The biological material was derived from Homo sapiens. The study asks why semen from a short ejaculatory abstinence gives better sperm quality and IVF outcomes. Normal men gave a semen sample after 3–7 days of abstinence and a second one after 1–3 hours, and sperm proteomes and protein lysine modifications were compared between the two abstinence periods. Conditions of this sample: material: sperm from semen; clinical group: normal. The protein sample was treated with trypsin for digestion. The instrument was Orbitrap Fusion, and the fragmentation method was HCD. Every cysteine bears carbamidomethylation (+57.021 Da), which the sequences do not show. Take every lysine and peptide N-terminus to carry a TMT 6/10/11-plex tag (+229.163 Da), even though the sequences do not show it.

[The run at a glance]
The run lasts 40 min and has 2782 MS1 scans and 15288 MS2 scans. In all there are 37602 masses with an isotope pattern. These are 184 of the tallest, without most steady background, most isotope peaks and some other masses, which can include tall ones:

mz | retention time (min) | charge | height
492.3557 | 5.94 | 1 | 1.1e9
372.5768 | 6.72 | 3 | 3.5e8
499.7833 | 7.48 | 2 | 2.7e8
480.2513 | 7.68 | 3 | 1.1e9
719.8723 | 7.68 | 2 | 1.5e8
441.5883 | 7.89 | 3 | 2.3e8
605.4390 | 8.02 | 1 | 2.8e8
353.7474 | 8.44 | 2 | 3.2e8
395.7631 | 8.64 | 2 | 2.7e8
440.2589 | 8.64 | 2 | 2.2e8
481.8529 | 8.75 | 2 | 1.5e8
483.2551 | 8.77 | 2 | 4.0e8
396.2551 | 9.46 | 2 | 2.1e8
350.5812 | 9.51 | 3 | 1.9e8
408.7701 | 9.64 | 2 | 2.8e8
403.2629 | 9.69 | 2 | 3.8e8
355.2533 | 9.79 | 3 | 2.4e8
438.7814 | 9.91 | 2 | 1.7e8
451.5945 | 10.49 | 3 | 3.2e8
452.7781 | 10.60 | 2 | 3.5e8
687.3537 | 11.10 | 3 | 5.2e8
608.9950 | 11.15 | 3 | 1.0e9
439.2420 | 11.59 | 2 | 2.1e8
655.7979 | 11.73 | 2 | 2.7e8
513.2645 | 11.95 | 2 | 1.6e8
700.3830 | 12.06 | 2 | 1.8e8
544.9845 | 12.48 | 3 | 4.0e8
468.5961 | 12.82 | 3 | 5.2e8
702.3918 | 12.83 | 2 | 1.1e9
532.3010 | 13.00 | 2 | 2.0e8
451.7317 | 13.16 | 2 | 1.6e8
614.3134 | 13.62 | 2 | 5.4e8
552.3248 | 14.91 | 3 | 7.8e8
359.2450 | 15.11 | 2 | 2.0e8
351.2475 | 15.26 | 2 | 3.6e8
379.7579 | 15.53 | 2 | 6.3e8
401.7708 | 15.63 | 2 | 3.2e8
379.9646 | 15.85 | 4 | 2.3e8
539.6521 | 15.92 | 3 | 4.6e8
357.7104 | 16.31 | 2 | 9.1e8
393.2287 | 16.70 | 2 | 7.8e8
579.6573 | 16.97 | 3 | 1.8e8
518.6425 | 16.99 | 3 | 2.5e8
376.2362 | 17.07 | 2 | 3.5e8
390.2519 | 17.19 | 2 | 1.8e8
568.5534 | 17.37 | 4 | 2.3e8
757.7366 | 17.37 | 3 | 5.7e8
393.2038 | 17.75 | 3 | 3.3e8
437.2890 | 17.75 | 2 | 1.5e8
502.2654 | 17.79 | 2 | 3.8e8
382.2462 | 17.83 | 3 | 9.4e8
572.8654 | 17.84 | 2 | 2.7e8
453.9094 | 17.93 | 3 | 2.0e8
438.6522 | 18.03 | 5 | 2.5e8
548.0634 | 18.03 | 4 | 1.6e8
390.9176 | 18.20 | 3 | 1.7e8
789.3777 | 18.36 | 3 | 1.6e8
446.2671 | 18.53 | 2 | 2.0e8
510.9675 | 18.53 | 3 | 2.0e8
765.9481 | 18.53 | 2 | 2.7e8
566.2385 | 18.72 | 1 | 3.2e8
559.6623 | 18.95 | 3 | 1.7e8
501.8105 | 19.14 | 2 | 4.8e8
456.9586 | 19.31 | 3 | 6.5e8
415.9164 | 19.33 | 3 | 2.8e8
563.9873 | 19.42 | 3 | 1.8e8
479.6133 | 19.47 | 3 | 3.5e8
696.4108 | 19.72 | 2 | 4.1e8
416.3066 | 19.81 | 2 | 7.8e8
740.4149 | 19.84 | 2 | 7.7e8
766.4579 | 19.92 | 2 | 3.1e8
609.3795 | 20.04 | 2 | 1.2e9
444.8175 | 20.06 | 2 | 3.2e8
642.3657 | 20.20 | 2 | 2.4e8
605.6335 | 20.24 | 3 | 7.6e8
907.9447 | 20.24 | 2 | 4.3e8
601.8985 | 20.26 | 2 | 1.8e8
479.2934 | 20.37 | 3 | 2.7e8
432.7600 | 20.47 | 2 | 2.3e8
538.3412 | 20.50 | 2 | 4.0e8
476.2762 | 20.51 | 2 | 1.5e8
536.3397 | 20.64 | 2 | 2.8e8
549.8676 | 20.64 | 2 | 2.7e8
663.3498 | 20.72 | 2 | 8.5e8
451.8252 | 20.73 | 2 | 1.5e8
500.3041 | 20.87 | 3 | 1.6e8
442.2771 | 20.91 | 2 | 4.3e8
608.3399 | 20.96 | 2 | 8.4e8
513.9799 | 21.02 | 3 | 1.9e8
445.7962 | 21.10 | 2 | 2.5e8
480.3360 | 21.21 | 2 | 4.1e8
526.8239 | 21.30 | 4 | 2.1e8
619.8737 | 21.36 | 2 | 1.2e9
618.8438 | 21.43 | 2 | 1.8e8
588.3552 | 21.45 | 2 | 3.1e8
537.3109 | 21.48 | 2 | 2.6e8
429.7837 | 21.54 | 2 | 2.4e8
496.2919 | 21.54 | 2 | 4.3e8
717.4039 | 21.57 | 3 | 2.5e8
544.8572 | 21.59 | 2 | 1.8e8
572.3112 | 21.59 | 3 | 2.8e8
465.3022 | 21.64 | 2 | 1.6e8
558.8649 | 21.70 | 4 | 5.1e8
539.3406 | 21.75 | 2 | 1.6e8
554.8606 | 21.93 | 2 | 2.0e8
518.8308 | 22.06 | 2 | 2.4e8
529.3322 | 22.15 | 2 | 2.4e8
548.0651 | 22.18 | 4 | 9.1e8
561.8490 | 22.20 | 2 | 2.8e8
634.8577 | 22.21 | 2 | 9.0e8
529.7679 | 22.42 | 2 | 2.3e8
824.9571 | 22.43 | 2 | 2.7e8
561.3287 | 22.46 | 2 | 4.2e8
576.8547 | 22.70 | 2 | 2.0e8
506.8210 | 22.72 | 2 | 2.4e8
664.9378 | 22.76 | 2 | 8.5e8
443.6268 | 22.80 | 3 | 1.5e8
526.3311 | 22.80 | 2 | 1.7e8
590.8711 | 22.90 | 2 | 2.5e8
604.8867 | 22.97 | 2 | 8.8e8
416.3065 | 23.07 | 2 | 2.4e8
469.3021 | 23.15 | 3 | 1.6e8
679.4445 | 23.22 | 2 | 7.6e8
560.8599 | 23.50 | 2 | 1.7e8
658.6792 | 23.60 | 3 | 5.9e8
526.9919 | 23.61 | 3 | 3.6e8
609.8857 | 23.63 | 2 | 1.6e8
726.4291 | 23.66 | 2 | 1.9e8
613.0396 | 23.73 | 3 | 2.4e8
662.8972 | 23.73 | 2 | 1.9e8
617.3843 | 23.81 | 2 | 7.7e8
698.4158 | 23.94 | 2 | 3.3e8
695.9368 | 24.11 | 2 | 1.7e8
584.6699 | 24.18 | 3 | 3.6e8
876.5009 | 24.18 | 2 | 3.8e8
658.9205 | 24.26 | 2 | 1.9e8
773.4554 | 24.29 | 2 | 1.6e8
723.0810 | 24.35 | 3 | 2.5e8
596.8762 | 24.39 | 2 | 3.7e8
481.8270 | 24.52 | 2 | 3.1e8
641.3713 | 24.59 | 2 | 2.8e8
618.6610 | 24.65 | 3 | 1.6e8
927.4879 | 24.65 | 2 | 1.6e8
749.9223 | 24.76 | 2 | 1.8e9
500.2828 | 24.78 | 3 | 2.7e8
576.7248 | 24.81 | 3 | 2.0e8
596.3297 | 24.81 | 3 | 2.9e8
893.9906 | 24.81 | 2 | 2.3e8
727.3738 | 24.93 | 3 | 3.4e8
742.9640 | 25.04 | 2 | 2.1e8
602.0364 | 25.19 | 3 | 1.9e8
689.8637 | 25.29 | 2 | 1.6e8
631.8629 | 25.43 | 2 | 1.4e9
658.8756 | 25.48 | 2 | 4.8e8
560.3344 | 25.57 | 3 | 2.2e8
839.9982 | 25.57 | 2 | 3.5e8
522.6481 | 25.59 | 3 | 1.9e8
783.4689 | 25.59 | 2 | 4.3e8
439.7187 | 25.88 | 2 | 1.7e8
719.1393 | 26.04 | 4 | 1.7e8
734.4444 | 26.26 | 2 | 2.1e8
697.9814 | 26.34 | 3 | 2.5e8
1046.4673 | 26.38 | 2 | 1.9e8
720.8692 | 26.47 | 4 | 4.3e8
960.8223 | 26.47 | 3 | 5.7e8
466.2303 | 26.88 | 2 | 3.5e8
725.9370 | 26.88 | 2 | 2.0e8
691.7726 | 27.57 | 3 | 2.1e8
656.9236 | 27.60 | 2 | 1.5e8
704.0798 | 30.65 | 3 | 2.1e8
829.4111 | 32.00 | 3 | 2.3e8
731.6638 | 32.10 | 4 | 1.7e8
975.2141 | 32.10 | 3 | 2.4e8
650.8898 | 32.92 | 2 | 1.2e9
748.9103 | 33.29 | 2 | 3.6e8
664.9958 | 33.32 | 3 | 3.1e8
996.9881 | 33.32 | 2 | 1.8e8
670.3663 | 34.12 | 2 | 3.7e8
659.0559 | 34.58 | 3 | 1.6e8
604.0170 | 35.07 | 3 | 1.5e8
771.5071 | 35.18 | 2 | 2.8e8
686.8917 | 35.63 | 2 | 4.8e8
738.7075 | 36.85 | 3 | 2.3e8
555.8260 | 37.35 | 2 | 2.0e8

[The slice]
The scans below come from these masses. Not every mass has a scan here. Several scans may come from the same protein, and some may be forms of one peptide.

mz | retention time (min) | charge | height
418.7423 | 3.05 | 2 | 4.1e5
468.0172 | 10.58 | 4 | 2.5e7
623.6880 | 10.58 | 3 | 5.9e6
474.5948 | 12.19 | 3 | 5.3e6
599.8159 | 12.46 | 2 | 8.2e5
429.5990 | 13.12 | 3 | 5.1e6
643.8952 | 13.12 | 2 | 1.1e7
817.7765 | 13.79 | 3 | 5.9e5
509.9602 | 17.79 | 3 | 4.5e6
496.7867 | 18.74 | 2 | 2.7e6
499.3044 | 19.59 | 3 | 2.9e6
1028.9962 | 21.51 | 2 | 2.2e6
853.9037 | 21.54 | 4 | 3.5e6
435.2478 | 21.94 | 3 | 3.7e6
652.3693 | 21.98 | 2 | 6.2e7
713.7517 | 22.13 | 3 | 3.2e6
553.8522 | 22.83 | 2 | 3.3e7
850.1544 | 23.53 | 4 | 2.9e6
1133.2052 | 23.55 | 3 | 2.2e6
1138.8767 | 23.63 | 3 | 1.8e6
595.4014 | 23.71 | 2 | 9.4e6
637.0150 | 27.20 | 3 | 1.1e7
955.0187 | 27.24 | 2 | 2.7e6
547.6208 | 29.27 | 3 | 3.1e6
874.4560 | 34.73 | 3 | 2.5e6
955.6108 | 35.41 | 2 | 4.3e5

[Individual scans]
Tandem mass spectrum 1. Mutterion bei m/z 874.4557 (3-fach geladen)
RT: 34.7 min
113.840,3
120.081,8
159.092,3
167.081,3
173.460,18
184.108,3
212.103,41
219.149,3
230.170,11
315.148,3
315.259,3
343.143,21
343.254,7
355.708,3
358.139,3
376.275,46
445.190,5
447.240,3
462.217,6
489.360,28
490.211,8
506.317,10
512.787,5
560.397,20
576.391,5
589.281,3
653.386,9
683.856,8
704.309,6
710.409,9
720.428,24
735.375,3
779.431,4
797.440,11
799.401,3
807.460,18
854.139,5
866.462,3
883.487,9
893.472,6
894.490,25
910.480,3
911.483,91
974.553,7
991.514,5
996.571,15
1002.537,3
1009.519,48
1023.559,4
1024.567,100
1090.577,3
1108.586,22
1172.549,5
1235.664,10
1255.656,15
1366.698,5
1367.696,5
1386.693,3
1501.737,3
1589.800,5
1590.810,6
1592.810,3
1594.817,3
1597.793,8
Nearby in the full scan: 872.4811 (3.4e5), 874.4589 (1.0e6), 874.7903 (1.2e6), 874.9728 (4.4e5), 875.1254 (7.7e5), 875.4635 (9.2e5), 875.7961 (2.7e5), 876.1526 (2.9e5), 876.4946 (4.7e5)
Best hit: IYFGSNIPNMFVDSSCALK, very high
From: Erlin-1 (ERLIN1, O75477)
Explained peaks:
imm F	120.081
PN-CO internal	184.108
PN internal	212.103
intact tag	230.170
a1	315.259
PNM internal	343.143
b1	343.254
y1	376.275
y2	489.360
PNMF internal	490.211
b2	506.317
y3	560.397
PNMFV internal	589.281
b3	653.386
PNMFVD internal	704.309
b4	710.409
y4	720.428
b5-H2O	779.431
b5	797.440
y12 2+	799.401
y5	807.460
a6	883.487
b6-H2O	893.472
y6	894.490
b6	911.483
y7-H2O	991.514
a7	996.571
y7	1009.519
b7	1024.567
y8-H2O	1090.577
y8	1108.586
b9	1235.664
y9	1255.656
b10	1366.698
b10 M+1	1367.696
y10	1386.693
b12-H2O	1594.817
y12	1597.793

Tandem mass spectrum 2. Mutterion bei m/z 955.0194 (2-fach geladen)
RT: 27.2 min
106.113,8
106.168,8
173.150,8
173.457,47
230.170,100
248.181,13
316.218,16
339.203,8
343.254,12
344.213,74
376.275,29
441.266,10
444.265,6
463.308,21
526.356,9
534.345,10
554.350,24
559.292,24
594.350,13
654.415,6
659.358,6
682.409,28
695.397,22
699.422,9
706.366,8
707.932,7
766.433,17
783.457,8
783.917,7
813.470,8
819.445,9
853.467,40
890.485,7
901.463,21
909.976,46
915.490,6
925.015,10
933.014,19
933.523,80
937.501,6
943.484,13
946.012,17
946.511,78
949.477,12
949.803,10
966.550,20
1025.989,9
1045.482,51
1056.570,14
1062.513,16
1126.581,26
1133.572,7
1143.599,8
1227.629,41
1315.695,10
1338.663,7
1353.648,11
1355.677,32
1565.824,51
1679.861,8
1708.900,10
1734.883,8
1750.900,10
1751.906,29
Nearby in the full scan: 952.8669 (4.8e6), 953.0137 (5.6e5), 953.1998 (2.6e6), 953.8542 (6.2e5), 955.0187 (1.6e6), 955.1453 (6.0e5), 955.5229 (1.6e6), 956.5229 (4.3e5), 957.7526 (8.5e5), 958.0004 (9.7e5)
Best hit: NPLQTCLSATMSK, very high
From: IQ domain-containing protein N (IQCN, Q9H0B3)
Explained peaks:
intact tag	230.170
a1	316.218
PLQ internal	339.203
b1	344.213
y1	376.275
b2	441.266
y2	463.308
a3	526.356
b3	554.350
y3	594.350
a4	654.415
b4	682.409
y4	695.397
y5	766.433
b5	783.457
y6	853.467
a6	915.490
b6	943.484
parent-H2O 2+	946.012
parent-NH3 2+	946.511
y7	966.550
b7	1056.570
y8	1126.581
b8	1143.599
y9	1227.629
b10	1315.695
y10-NH3	1338.663
y10	1355.677
y12	1565.824

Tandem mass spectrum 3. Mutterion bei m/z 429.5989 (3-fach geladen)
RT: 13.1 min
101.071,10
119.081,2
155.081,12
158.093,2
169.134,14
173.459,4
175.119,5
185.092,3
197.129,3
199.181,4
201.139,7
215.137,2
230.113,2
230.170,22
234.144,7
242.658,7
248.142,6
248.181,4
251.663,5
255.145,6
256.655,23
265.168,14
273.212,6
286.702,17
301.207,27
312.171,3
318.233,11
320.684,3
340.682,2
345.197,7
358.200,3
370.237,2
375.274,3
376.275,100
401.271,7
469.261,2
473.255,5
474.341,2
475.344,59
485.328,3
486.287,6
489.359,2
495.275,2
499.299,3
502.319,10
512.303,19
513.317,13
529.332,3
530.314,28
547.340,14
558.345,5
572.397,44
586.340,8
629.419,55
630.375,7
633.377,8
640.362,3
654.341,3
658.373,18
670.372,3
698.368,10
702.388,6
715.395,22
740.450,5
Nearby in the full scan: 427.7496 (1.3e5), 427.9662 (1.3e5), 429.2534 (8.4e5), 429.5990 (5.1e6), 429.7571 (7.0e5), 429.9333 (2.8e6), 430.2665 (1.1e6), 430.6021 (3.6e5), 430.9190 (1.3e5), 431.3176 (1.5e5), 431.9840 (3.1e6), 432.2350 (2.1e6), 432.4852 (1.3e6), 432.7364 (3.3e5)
Best hit: AQTQGPVK, very high
From: IQ domain-containing protein N (IQCN, Q9H0B3)
Explained peaks:
imm Q	101.071
GP internal	155.081
PV-CO internal	169.134
PV internal	197.129
QT internal	230.113
intact tag	230.170
a1	273.212
y3 2+	286.702
b1	301.207
y1	376.275
a2	401.271
y2	475.344
a3	502.319
b3-H2O	512.303
b3	530.314
y3	572.397
y4	629.419
a4	630.375
b4-H2O	640.362
b4	658.373
b5-NH3	698.368
b5	715.395
y5-NH3	740.450

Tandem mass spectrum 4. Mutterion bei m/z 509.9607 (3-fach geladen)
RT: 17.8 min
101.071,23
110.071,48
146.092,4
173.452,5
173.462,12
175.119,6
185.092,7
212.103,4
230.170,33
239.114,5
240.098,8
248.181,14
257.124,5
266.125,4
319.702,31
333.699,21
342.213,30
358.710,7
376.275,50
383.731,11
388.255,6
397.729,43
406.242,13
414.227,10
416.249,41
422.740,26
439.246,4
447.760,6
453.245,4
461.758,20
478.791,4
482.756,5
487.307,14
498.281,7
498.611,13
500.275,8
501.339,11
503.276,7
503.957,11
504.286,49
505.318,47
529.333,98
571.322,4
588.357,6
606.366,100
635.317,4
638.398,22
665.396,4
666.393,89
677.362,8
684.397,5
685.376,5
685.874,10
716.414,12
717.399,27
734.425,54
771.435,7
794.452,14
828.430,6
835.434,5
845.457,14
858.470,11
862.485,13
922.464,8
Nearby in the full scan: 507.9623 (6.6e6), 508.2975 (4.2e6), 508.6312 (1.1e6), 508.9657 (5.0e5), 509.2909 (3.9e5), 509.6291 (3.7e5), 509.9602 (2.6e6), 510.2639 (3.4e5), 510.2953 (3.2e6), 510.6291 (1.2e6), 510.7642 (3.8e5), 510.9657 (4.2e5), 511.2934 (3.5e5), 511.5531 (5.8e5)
Best hit: WLHQQTEK, very high
From: UDP-glucose:glycoprotein glucosyltransferase 1 (UGGT1, Q9NYU2)
Explained peaks:
imm Q	101.071
imm H	110.071
intact tag	230.170
QQ internal	257.124
HQ internal	266.125
b3 2+	333.699
y4-H2O 2+	358.710
y1	376.275
a1	388.255
b4 2+	397.729
b1	416.249
y5-H2O 2+	422.740
b5-NH3 2+	453.245
b5 2+	461.758
y2-H2O	487.307
y6 2+	500.275
a2	501.339
b6-H2O 2+	503.276
parent-H2O 3+	503.957
parent-NH3 3+	504.286
y2	505.318
b2	529.333
y3-H2O	588.357
y3	606.366
a3	638.398
b3	666.393
y4-H2O	716.414
y4-NH3	717.399
y4	734.425
b4	794.452
y5-NH3	845.457
y5	862.485

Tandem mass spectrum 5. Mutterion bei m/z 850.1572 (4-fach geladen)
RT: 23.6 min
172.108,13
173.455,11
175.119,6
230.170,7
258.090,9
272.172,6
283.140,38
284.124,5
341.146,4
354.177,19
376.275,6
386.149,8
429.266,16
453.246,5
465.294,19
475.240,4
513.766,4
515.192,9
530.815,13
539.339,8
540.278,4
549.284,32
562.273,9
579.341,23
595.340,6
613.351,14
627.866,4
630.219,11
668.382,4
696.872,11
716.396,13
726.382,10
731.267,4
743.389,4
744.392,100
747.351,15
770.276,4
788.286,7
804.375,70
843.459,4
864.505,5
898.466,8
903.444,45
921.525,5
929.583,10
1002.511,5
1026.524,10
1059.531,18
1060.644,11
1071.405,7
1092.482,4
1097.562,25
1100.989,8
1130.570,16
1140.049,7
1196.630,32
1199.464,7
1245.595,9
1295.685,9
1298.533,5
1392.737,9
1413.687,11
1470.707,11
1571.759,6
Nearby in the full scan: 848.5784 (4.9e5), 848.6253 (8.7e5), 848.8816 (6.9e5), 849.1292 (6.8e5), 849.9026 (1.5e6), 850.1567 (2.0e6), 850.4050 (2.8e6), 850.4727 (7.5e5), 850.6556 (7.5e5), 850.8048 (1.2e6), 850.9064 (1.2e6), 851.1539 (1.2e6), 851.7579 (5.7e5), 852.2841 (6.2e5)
Best hit: AQPSMPGQAVPCQEDTGPADAGVVGGQSWNR at M+1, very high
From: IQ domain-containing protein N (IQCN, Q9H0B3)
Explained peaks:
y1	175.119
intact tag	230.170
PC internal	258.090
PGQ internal	283.140
PAD internal	284.124
GPAD internal	341.146
PGQA internal	354.177
PCQ internal	386.149
b2	429.266
PGQAV internal	453.246
y3	475.240
PCQE internal	515.192
y4	562.273
b4-H2O	595.340
b4	613.351
PCQED internal	630.219
a5	716.396
b5-H2O	726.382
PCQEDT internal	731.267
b5	744.392
y6	747.351
y7	804.375
b7	898.466
y8	903.444
y9	1002.511
b8	1026.524
y10	1059.531
y21-NH3 2+	1092.482
b9	1097.562
y21 2+	1100.989
y11	1130.570
b10	1196.630
y12	1245.595
y14	1413.687
y15	1470.707
y16	1571.759

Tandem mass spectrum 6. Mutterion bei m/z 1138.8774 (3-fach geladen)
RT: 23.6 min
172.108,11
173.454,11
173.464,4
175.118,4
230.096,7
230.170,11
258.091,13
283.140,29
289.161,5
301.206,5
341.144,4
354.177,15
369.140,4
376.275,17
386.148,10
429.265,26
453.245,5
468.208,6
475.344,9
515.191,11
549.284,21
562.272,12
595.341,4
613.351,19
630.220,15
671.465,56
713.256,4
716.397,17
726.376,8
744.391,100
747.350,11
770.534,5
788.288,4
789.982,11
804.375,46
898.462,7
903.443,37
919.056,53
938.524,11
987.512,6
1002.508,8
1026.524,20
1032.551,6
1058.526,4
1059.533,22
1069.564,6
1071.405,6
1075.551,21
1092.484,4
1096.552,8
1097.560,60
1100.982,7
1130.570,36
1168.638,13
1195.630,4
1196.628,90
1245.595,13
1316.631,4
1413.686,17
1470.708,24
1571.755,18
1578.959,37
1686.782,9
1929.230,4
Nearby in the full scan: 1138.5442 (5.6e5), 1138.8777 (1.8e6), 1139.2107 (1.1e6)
Best hit: AQPSMPGQAVP[Oxidation]CQEDTGPADAGVVGGQSWNR at M+2, high
From: IQ domain-containing protein N (IQCN, Q9H0B3)
Explained peaks:
y1	175.118
intact tag	230.170
PGQ internal	283.140
y2	289.161
b1	301.206
GPAD internal	341.144
PGQA internal	354.177
b2	429.265
PGQAV internal	453.245
y4	562.272
b4-H2O	595.341
b4	613.351
a5	716.397
b5-H2O	726.376
b5	744.391
y6	747.350
y7	804.375
b7	898.462
y8	903.443
y9	1002.508
b8	1026.524
y10	1059.533
a9	1069.564
b9	1097.560
y11	1130.570
a10	1168.638
b10	1196.628
y12	1245.595
y13	1316.631
y14	1413.686
y15	1470.708
y16	1571.755
y17	1686.782

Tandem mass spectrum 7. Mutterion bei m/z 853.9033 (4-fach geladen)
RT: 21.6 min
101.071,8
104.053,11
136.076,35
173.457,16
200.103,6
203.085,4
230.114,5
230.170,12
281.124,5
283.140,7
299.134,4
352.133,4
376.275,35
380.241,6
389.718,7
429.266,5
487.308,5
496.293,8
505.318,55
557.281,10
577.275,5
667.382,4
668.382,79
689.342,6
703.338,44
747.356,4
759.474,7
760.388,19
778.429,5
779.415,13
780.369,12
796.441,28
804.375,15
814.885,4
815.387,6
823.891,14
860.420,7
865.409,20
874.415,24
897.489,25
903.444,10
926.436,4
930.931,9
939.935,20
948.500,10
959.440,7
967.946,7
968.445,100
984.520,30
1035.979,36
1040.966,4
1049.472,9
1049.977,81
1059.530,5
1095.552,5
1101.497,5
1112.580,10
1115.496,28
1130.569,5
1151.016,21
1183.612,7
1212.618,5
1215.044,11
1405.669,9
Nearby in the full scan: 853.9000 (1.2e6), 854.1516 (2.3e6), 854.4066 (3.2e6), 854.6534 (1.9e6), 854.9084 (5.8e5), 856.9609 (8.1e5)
Best hit: AQPSM[Oxidation]PGQAVPCQEDTGPADAGVVGGQSWNR, high
From: IQ domain-containing protein N (IQCN, Q9H0B3)
Explained peaks:
imm Q	101.071
imm M	104.053
intact tag	230.170
b2	429.266
y11-NH3 2+	557.281
y6	747.356
b5	760.388
y7	804.375
y8	903.444
y10	1059.530
b9-H2O	1095.552
y11	1130.569
b10	1212.618

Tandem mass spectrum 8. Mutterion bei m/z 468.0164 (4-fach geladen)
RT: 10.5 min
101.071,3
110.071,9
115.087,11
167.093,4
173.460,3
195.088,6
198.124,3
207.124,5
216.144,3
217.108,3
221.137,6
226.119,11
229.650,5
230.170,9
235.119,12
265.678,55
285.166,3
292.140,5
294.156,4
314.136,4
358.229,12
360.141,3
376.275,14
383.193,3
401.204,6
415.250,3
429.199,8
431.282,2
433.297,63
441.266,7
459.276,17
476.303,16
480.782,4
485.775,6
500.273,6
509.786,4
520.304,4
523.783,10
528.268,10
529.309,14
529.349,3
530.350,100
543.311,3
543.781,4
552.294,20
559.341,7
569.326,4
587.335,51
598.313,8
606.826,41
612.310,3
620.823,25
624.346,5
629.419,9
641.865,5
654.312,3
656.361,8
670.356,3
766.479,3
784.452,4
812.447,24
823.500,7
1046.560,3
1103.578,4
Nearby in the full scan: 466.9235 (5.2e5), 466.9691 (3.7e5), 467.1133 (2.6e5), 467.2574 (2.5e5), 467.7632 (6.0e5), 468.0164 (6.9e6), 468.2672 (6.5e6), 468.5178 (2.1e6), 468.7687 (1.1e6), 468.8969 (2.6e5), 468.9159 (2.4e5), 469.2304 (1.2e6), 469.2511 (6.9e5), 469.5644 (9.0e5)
Best hit: QTQPQPHGHVPGK, very high
From: IQ domain-containing protein N (IQCN, Q9H0B3)
Explained peaks:
imm Q	101.071
imm H	110.071
HG-CO internal	167.093
HG internal	195.088
QP-CO internal	198.124
PH-CO internal	207.124
QP internal	226.119
intact tag	230.170
PH internal	235.119
y3 2+	265.678
PHG internal	292.140
GHV internal	294.156
b1	358.229
y1	376.275
PHGH internal	429.199
a2	431.282
y2	433.297
b2-H2O	441.266
b2	459.276
y7 2+	480.782
b7 2+	523.783
PHGHV internal	528.268
y8 2+	529.309
y3	530.350
b8-NH3 2+	543.781
b8 2+	552.294
a3	559.341
b3-H2O	569.326
b3	587.335
b9-NH3 2+	612.310
b9 2+	620.823
y4	629.419
y10 2+	641.865
PQPHGH internal	654.312
b10 2+	670.356
y5	766.479
a5	784.452
b5	812.447
y6	823.500
b7	1046.560
b8	1103.578

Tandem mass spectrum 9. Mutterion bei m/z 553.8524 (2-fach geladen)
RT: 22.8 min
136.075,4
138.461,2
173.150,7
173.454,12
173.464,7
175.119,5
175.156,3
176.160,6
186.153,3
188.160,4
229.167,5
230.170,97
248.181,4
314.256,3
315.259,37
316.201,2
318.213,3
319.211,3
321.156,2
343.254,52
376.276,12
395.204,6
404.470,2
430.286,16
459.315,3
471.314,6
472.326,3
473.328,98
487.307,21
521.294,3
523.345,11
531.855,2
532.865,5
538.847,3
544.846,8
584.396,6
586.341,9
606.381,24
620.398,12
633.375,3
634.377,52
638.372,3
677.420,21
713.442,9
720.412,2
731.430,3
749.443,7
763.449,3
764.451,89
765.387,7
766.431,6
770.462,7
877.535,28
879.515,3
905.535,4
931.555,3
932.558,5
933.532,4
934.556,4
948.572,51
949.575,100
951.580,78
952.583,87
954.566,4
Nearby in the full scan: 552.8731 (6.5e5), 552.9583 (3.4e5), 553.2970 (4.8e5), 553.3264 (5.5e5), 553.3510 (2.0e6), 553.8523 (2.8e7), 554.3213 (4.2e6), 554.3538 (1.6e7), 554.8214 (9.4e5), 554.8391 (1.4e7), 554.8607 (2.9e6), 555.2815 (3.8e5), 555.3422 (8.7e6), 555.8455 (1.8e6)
Best hit: unknown
Some peaks fit a peptide that may have been co-isolated: IGALEGYR (2+), giving y1 175.119, y3 395.204, b3 471.314, b4 584.396, b5 713.442, y7 765.387, b6 770.462

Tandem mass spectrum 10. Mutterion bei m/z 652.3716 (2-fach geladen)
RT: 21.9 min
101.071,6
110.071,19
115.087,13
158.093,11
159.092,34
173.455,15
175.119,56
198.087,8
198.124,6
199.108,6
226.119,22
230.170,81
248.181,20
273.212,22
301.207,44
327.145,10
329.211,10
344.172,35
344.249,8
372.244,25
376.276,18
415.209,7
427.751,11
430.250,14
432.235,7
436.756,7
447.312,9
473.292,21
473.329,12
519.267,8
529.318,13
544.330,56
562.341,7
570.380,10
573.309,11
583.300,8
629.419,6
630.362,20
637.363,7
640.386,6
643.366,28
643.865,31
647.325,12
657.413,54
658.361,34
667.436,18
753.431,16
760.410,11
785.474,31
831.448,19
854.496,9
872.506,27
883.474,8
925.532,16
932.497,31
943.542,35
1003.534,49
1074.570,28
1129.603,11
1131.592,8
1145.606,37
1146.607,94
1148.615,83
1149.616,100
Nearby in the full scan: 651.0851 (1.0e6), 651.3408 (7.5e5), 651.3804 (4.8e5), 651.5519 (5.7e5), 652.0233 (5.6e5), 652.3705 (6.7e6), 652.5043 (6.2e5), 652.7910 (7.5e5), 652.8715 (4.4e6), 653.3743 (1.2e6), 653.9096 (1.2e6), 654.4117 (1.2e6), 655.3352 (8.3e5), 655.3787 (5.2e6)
Best hit: AATAIQSAWR, very high
From: IQ domain-containing protein N (IQCN, Q9H0B3)
Explained peaks:
imm Q	101.071
y1-NH3	158.093
imm W	159.092
y1	175.119
intact tag	230.170
a1	273.212
b1	301.207
y2-NH3	344.172
a2	344.249
b2	372.244
y3-NH3	415.209
y3	432.235
b3	473.292
y4	519.267
b4	544.330
a5	629.419
parent-H2O 2+	643.366
parent-H2O 2+ M+1	643.865
y5	647.325
b5	657.413
y6	760.410
b6	785.474
y7	831.448
b7-H2O	854.496
b7	872.506
b8-H2O	925.532
y8	932.497
b8	943.542
y9	1003.534

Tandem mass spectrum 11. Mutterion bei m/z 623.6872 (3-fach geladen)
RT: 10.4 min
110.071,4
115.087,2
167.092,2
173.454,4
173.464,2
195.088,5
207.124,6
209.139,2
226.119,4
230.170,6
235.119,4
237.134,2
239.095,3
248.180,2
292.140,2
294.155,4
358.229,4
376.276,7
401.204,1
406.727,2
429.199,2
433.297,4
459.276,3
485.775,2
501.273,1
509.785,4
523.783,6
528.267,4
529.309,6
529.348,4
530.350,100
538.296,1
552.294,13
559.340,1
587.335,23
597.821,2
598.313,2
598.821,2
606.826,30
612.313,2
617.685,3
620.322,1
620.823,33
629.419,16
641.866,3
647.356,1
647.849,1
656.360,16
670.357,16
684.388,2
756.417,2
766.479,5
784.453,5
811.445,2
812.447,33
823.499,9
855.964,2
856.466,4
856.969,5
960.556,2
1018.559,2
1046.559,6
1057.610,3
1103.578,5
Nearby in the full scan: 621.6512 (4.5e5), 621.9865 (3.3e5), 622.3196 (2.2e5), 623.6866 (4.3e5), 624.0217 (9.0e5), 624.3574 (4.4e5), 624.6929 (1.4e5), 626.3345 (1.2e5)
The same neutral mass as scan 8, in a different charge state and at about the same time. Shared peaks include that scan's y1, y2, y3, y4, y5, y6, y8 2+ and y10 2+.
Best hit: QTQPQPHGHVPGK, very high
From: IQ domain-containing protein N (IQCN, Q9H0B3)
Explained peaks:
imm H	110.071
HG-CO internal	167.092
HG internal	195.088
PH-CO internal	207.124
HV-CO internal	209.139
QP internal	226.119
intact tag	230.170
PH internal	235.119
HV internal	237.134
PHG internal	292.140
GHV internal	294.155
b1	358.229
y1	376.276
PHGH internal	429.199
y2	433.297
b2	459.276
b7 2+	523.783
PHGHV internal	528.267
y8 2+	529.309
y3	530.350
b8 2+	552.294
a3	559.340
b3	587.335
b9-NH3 2+	612.313
parent-H2O 3+	617.685
b9 2+	620.823
y4	629.419
y10 2+	641.866
b10 2+	670.357
b4	684.388
y12 2+	756.417
y5	766.479
a5	784.453
b5	812.447
y6	823.499
y7	960.556
a7	1018.559
b7	1046.559
y8	1057.610
b8	1103.578

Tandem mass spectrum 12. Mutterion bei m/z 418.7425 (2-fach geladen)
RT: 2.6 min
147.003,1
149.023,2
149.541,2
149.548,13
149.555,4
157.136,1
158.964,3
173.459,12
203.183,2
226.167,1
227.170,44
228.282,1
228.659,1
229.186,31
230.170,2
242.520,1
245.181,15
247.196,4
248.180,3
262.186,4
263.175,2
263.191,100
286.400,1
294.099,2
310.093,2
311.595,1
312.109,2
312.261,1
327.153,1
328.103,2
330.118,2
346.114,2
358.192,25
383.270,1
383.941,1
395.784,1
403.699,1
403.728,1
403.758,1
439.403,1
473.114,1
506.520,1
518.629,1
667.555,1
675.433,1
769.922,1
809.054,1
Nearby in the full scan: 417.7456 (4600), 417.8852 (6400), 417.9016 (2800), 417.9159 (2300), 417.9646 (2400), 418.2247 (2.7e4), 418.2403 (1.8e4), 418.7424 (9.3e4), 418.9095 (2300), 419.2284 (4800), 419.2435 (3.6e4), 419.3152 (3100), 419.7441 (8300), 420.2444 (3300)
Best hit: no peptide assigned

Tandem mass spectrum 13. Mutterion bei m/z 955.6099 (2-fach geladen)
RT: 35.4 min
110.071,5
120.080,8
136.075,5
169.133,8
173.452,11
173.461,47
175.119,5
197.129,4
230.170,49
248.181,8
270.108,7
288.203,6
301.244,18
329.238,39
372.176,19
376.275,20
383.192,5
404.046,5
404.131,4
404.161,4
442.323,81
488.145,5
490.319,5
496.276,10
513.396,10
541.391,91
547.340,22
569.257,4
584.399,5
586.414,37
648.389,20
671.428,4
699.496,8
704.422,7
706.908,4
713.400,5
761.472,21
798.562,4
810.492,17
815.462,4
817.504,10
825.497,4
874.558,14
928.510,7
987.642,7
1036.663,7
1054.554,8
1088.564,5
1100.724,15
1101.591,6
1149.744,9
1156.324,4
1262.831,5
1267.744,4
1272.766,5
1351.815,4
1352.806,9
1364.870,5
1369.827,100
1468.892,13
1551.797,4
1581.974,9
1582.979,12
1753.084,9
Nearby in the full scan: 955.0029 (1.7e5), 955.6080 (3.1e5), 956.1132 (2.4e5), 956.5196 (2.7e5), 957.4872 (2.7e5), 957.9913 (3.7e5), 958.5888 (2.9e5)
Best hit: VLVPGDLLILTGNK, very high
From: Probable cation-transporting ATPase 13A4 (ATP13A4, Q4VNC1)
Explained peaks:
VP-CO internal	169.133
VP internal	197.129
intact tag	230.170
PGD internal	270.108
a1	301.244
b1	329.238
y1	376.275
PGDL internal	383.192
b2	442.323
y2	490.319
PGDLL internal	496.276
a3	513.396
b3	541.391
y3	547.340
y4	648.389
y5	761.472
b6	810.492
y6	874.558
y7	987.642
b8	1036.663
y8	1100.724
b9	1149.744
b10	1262.831
y10	1272.766
y11-H2O	1351.815
y11-NH3	1352.806
y11	1369.827
y12	1468.892
y13	1581.974
y13 M+1	1582.979

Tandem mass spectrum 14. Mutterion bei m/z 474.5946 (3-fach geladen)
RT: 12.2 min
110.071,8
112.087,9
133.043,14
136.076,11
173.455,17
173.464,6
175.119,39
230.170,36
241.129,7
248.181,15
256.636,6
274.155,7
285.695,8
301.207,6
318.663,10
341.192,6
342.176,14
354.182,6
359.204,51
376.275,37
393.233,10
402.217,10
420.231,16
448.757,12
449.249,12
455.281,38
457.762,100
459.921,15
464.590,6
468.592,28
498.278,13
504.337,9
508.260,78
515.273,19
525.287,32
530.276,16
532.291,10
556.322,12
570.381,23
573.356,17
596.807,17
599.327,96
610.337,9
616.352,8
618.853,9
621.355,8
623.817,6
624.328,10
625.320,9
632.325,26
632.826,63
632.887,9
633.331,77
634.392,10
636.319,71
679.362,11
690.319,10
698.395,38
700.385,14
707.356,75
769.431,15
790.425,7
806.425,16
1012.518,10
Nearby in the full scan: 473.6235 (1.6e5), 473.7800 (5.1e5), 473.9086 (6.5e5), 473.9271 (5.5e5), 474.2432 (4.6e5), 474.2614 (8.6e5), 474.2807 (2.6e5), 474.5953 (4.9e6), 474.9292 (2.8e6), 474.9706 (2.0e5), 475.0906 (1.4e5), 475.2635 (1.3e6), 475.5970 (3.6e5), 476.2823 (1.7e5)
Best hit: YDQAVTRPSR, very high
From: IQ domain-containing protein N (IQCN, Q9H0B3)
Explained peaks:
imm R-NH3	112.087
imm Y	136.076
y1	175.119
intact tag	230.170
y3-H2O	341.192
y3-NH3	342.176
y3	359.204
b1	393.233
y8-H2O 2+	448.757
y8-NH3 2+	449.249
y8 2+	457.762
parent-H2O 3+	468.592
y4-NH3	498.278
b2	508.260
y9 2+	515.273
b7 2+	532.291
y5-NH3	599.327
y5	616.352
b9 2+	624.328
b3	636.319
a4	679.362
y6-NH3	698.395
b4	707.356
y7-NH3	769.431
b5	806.425
y9-NH3	1012.518

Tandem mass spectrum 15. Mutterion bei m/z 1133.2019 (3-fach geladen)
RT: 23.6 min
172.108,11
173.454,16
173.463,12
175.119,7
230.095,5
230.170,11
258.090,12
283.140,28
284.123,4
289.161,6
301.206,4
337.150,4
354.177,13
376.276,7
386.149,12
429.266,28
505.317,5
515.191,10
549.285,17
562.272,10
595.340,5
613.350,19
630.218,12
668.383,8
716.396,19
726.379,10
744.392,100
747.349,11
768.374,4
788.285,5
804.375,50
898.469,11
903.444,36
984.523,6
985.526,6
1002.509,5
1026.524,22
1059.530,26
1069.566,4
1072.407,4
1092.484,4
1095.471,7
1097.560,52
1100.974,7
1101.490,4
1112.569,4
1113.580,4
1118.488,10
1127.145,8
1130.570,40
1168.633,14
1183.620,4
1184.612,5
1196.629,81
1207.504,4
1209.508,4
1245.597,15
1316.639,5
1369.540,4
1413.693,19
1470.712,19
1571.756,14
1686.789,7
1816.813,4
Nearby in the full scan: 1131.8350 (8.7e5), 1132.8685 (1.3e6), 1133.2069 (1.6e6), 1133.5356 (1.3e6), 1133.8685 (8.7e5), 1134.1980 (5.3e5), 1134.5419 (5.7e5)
Best hit: AQPSMPGQAVPCQEDTGPADAGVVGGQSWNR at M+1, high
From: IQ domain-containing protein N (IQCN, Q9H0B3)
Explained peaks:
y1	175.119
PC-CO internal	230.095
intact tag	230.170
PC internal	258.090
PGQ internal	283.140
PAD internal	284.123
y2	289.161
b1	301.206
PGQA internal	354.177
PCQ internal	386.149
b2	429.266
PCQE internal	515.191
y4	562.272
b4-H2O	595.340
b4	613.350
PCQED internal	630.218
a5	716.396
b5-H2O	726.379
b5	744.392
y6	747.349
y7	804.375
b7	898.469
y8	903.444
y9	1002.509
b8	1026.524
y10	1059.530
a9	1069.566
y21-NH3 2+	1092.484
b9	1097.560
y11-H2O	1112.569
y11-H2O M+1	1113.580
y11	1130.570
a10	1168.633
b10	1196.629
y12	1245.597
y13	1316.639
y14	1413.693
y15	1470.712
y16	1571.756
y17	1686.789

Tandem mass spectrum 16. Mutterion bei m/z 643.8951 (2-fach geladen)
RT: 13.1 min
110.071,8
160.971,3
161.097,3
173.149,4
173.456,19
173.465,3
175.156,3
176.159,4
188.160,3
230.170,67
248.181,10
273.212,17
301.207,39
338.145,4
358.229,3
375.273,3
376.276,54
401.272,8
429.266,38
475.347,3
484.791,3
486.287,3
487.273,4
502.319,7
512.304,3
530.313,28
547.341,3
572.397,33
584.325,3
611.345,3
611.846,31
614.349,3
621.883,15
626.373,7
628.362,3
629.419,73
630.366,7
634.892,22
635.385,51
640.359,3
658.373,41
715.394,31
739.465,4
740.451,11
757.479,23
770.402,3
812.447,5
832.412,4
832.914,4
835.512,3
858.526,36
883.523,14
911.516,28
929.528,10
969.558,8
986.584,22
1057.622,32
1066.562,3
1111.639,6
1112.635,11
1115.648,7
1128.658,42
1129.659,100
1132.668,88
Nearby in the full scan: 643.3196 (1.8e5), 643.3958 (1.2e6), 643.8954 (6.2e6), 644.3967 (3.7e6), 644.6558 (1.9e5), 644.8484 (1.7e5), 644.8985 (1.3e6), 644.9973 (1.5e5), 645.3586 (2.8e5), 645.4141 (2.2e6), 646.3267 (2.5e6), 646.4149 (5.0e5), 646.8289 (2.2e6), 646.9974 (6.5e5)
Same neutral mass as scan 3, at another charge and at about the same time. Shared peaks include scan 3's b1, b3, b4, b5, y1, y2, y3 and y4.
Best hit: AQTQGPVK, very high
From: IQ domain-containing protein N (IQCN, Q9H0B3)
Explained peaks:
intact tag	230.170
a1	273.212
b1	301.207
y1	376.276
a2	401.272
b2	429.266
y2	475.347
y7-H2O 2+	484.791
a3	502.319
b3-H2O	512.304
b3	530.313
y3	572.397
y4	629.419
parent-H2O 2+	634.892
parent-NH3 2+	635.385
b4-H2O	640.359
b4	658.373
b5	715.394
y5-NH3	740.451
y5	757.479
b6	812.447
y6	858.526
a7	883.523
b7	911.516
y7-NH3	969.558
y7	986.584

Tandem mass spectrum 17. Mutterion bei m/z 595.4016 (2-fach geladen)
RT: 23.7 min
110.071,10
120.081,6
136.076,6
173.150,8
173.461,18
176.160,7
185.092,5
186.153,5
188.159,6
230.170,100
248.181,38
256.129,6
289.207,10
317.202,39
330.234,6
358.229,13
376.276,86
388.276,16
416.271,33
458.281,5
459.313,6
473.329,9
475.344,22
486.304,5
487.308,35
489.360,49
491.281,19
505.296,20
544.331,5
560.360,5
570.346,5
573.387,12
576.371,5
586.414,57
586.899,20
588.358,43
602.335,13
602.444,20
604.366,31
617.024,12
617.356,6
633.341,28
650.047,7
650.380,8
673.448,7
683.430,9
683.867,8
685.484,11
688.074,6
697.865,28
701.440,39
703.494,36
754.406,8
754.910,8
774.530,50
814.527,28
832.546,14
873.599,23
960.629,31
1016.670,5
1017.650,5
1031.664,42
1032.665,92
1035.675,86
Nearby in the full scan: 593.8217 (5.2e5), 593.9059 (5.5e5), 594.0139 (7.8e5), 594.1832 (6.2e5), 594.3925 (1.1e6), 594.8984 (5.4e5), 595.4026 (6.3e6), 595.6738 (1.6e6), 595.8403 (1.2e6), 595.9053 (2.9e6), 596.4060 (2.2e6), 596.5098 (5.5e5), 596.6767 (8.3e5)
Best hit: SVATILK, very high
From: IQ domain-containing protein N (IQCN, Q9H0B3)
Explained peaks:
intact tag	230.170
a1	289.207
b1	317.202
y1	376.276
a2	388.276
b2	416.271
a3	459.313
b3	487.308
y2	489.360
a4	560.360
b4-H2O	570.346
b4	588.358
y3	602.444
a5	673.448
b5-H2O	683.430
y4-H2O	685.484
b5	701.440
y4	703.494
y5	774.530
b6	814.527
y6	873.599

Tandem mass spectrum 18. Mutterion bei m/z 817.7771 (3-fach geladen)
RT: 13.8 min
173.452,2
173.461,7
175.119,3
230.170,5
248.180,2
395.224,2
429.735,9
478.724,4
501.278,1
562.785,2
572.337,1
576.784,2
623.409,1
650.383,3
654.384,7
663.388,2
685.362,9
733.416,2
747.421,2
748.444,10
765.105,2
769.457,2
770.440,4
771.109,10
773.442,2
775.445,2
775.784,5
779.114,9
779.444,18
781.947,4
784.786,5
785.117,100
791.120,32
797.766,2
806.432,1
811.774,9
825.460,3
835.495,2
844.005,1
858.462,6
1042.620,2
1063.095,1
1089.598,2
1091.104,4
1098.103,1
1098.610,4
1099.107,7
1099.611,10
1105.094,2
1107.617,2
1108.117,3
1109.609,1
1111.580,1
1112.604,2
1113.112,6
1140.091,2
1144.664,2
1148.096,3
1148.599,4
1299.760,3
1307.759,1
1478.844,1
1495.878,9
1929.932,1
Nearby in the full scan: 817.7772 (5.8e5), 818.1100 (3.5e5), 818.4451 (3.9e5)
Best hit: TSSQRS[Phospho]PVGVTKPSPQTR, high
From: IQ domain-containing protein N (IQCN, Q9H0B3)
Explained peaks:
y1	175.119
intact tag	230.170
b5 2+	395.224
b6-H3PO4 2+	429.735
b6 2+	478.724
y4	501.278
y8 2+	572.337
b8 2+	576.784
y10 2+	650.383
y6	685.362
y12 2+	748.444
parent-H3PO4 3+	785.117
parent-H2O 3+	811.774
b6-H3PO4	858.462
y7	1042.620
y10	1299.760
y12-NH3	1478.844
y12	1495.878

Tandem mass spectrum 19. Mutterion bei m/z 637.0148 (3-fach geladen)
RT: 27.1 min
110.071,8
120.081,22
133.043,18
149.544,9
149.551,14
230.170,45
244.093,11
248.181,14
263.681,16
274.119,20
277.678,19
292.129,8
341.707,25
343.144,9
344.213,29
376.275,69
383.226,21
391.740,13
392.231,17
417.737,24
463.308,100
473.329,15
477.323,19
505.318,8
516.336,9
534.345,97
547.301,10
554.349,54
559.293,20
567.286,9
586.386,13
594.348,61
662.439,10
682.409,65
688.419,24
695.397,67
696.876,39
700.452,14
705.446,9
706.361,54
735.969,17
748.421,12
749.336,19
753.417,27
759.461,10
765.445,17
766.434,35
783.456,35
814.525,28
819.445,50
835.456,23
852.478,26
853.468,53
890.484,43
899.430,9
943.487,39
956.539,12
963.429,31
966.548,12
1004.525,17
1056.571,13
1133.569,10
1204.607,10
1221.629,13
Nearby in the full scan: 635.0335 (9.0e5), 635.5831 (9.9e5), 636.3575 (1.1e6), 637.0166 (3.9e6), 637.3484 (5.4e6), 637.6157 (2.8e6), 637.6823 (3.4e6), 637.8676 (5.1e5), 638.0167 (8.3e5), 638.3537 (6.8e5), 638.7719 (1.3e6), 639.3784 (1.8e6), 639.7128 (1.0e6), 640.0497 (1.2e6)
The same neutral mass as scan 2, in a different charge state and at about the same time. The peaks in common include that scan's b7, y1, y2, y3, y4, y5, y6 and y7.
Best hit: NPLQTCLSATMSK, very high
From: IQ domain-containing protein N (IQCN, Q9H0B3)
Explained peaks:
imm C(cam)	133.043
intact tag	230.170
b1	344.213
y1	376.275
y2	463.308
b3	554.349
y3	594.348
b4	682.409
y4	695.397
y5-H2O	748.421
b5-H2O	765.445
y5	766.434
b5	783.456
y6-H2O	835.456
y6	853.468
b6	943.487
y7	966.548
b7	1056.571

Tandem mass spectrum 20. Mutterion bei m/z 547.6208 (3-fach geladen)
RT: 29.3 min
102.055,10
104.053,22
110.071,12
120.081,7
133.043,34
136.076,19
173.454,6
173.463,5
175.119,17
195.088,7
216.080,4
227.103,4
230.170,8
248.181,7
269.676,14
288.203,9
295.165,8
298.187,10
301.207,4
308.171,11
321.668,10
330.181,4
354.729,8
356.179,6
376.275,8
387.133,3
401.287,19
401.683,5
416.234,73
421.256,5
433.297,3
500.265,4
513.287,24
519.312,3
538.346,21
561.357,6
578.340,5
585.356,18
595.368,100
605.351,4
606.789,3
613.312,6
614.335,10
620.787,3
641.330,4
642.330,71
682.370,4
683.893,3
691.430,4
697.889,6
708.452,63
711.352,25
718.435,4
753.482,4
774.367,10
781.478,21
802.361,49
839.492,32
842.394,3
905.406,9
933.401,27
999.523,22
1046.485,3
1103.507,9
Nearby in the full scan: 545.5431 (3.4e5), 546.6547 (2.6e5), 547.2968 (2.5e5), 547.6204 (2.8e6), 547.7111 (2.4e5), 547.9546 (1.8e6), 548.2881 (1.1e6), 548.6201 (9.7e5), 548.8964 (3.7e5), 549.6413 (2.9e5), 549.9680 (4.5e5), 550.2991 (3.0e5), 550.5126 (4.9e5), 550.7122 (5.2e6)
Best hit: ADPECMLGHLLR, very high
From: DDB1- and CUL4-associated factor 1 (DCAF1, Q9Y4B6)
Explained peaks:
imm E	102.055
imm M	104.053
imm H	110.071
imm C(cam)	133.043
y1	175.119
GH internal	195.088
PE internal	227.103
intact tag	230.170
y4 2+	269.676
y2	288.203
y5 2+	298.187
b1	301.207
LGH internal	308.171
y6 2+	354.729
PEC internal	387.133
y3	401.287
b2	416.234
LGHL internal	421.256
y8 2+	500.265
b3	513.287
y4	538.346
y5-NH3	578.340
y5	595.368
y10 2+	613.312
a4	614.335
b9 2+	620.787
b4	642.330
y6-NH3	691.430
y6	708.452
a5	774.367
b5	802.361
y7	839.492
a6	905.406
b6	933.401
y8	999.523
b7	1046.485
b8	1103.507

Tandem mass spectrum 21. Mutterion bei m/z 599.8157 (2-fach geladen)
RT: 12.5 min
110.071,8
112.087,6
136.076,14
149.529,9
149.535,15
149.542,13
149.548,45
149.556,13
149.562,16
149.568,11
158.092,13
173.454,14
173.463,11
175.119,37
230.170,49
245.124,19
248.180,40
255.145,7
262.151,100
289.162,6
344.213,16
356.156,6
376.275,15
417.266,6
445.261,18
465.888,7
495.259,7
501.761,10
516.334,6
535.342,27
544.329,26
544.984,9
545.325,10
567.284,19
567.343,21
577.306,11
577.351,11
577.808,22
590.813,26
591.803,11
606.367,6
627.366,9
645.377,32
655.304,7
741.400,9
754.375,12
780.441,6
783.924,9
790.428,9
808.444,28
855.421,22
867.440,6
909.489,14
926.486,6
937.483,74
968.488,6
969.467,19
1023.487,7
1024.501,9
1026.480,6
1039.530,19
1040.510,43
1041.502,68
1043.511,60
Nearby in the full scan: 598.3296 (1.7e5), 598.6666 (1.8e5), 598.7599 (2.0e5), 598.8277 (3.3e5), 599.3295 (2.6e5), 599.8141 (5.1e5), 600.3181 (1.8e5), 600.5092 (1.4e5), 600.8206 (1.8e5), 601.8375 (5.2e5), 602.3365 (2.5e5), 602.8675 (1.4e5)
Best hit: NTVTYESR, very high
From: Intraflagellar transport protein 70B (IFT70B, Q8N4P2)
Explained peaks:
imm R-NH3	112.087
imm Y	136.076
y1-NH3	158.092
y1	175.119
intact tag	230.170
y2-NH3	245.124
y2	262.151
b1	344.213
a2	417.266
b2	445.261
a3	516.334
b3	544.329
parent-H2O 2+	590.813
b4-H2O	627.366
b4	645.377
y5	655.304
y6	754.375
a5	780.441
b5-H2O	790.428
b5	808.444
y7	855.421
a6	909.489
b6	937.483

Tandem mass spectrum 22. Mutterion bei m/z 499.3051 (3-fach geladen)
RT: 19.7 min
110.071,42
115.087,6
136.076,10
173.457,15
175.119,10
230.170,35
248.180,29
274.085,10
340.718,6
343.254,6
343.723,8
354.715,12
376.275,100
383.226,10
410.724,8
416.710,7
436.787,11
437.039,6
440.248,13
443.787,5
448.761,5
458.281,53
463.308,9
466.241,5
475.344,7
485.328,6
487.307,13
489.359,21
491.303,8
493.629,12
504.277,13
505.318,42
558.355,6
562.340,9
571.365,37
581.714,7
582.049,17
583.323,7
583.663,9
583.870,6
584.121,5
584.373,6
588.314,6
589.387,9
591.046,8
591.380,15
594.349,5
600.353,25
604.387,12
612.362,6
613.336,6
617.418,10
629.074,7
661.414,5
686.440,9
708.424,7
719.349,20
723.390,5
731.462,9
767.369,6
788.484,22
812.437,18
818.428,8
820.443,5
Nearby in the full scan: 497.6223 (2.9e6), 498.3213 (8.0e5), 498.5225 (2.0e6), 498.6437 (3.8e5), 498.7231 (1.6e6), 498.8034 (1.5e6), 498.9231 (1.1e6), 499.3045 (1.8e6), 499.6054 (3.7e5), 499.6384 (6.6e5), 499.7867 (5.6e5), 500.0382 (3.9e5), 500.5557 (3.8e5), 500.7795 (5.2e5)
Best hit: LDLHGNQIK, very high
From: Leucine-rich repeat and IQ domain-containing protein 3 (LRRIQ3, A6PVS8)
Explained peaks:
imm H	110.071
intact tag	230.170
b1	343.254
b4 2+	354.715
y1	376.275
b5 2+	383.226
b6 2+	440.248
b2	458.281
y2	489.359
parent-NH3 3+	493.629
b7 2+	504.277
b3	571.365
y3	617.418
b4	708.424
y4	731.462
y5	788.484

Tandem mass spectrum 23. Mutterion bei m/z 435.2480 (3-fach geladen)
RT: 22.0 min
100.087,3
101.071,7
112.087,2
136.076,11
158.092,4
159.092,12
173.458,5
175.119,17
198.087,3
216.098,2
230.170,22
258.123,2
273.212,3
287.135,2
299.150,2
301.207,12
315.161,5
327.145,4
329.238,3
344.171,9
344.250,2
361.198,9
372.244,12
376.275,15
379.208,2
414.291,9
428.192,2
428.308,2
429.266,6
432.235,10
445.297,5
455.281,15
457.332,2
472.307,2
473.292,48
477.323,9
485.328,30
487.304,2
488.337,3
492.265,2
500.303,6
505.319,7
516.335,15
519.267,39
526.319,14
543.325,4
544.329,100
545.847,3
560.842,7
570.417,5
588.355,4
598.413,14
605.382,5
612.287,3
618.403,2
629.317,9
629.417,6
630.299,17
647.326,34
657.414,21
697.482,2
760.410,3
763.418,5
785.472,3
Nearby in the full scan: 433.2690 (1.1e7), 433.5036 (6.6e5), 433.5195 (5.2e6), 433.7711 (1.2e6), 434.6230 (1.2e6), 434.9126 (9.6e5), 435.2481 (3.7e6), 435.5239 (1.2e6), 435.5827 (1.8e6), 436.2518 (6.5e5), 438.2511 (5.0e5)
Same neutral mass as scan 10, at another charge and at about the same time. Recurring here: scan 10's b4, b5, b6, y1, y3, y4, y5 and y6.
Best hit: AATAIQSAWR, very high
From: IQ domain-containing protein N (IQCN, Q9H0B3)
Explained peaks:
imm Q	101.071
imm R-NH3	112.087
y1-NH3	158.092
imm W	159.092
y1	175.119
QS-H2O internal	198.087
QS internal	216.098
intact tag	230.170
AW internal	258.123
a1	273.212
QSA internal	287.135
b1	301.207
y5-H2O 2+	315.161
y2-NH3	344.171
a2	344.250
y2	361.198
b2	372.244
y3	432.235
a3	445.297
b3-H2O	455.281
b3	473.292
a4	516.335
y4	519.267
b4-H2O	526.319
b4	544.329
y5-H2O	629.317
a5	629.417
y5-NH3	630.299
y5	647.326
b5	657.414
y6	760.410
b6	785.472

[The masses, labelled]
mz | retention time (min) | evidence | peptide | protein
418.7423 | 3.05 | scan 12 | unknown | -
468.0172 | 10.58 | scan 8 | QTQPQPHGHVPGK | IQCN
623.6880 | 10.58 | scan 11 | QTQPQPHGHVPGK | IQCN
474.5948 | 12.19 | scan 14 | YDQAVTRPSR | IQCN
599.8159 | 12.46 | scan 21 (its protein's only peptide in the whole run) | NTVTYESR | IFT70B (rests on one peptide)
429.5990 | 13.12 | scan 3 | AQTQGPVK | IQCN
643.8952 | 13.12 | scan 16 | AQTQGPVK | IQCN
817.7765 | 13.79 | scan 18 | TSSQRS[Phospho]PVGVTKPSPQTR | IQCN
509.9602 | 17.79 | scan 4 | WLHQQTEK | UGGT1
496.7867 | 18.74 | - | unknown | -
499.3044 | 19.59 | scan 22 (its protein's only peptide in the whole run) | LDLHGNQIK | LRRIQ3 (rests on one peptide)
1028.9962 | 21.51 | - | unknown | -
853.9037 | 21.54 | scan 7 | AQPSM[Oxidation]PGQAVPCQEDTGPADAGVVGGQSWNR | IQCN
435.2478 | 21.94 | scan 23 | AATAIQSAWR | IQCN
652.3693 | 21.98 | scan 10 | AATAIQSAWR | IQCN
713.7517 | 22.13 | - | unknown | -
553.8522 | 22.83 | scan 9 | unknown | -
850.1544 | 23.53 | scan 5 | AQPSMPGQAVPCQEDTGPADAGVVGGQSWNR at M+1 | IQCN
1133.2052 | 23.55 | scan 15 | AQPSMPGQAVPCQEDTGPADAGVVGGQSWNR at M+1 | IQCN
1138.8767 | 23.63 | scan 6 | AQPSMPGQAVP[Oxidation]CQEDTGPADAGVVGGQSWNR at M+2 | IQCN
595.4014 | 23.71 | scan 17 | SVATILK | IQCN
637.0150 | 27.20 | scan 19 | NPLQTCLSATMSK | IQCN
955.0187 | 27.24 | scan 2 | NPLQTCLSATMSK | IQCN
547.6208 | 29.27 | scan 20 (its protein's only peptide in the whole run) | ADPECMLGHLLR | DCAF1 (rests on one peptide)
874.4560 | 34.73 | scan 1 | IYFGSNIPNMFVDSSCALK | ERLIN1
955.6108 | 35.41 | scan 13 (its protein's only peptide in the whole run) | VLVPGDLLILTGNK | ATP13A4 (rests on one peptide)

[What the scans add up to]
- Scans 2, 3, 5, 6, 7, 8, 10, 11, 14, 15, 16, 17, 18, 19 and 23: 8 peptides of IQ domain-containing protein N (IQCN, Q9H0B3). These scans cover residues 302-319, 466-496, 510-516, 803-815, 857-887 and 1116-1125 of its 1180 residues.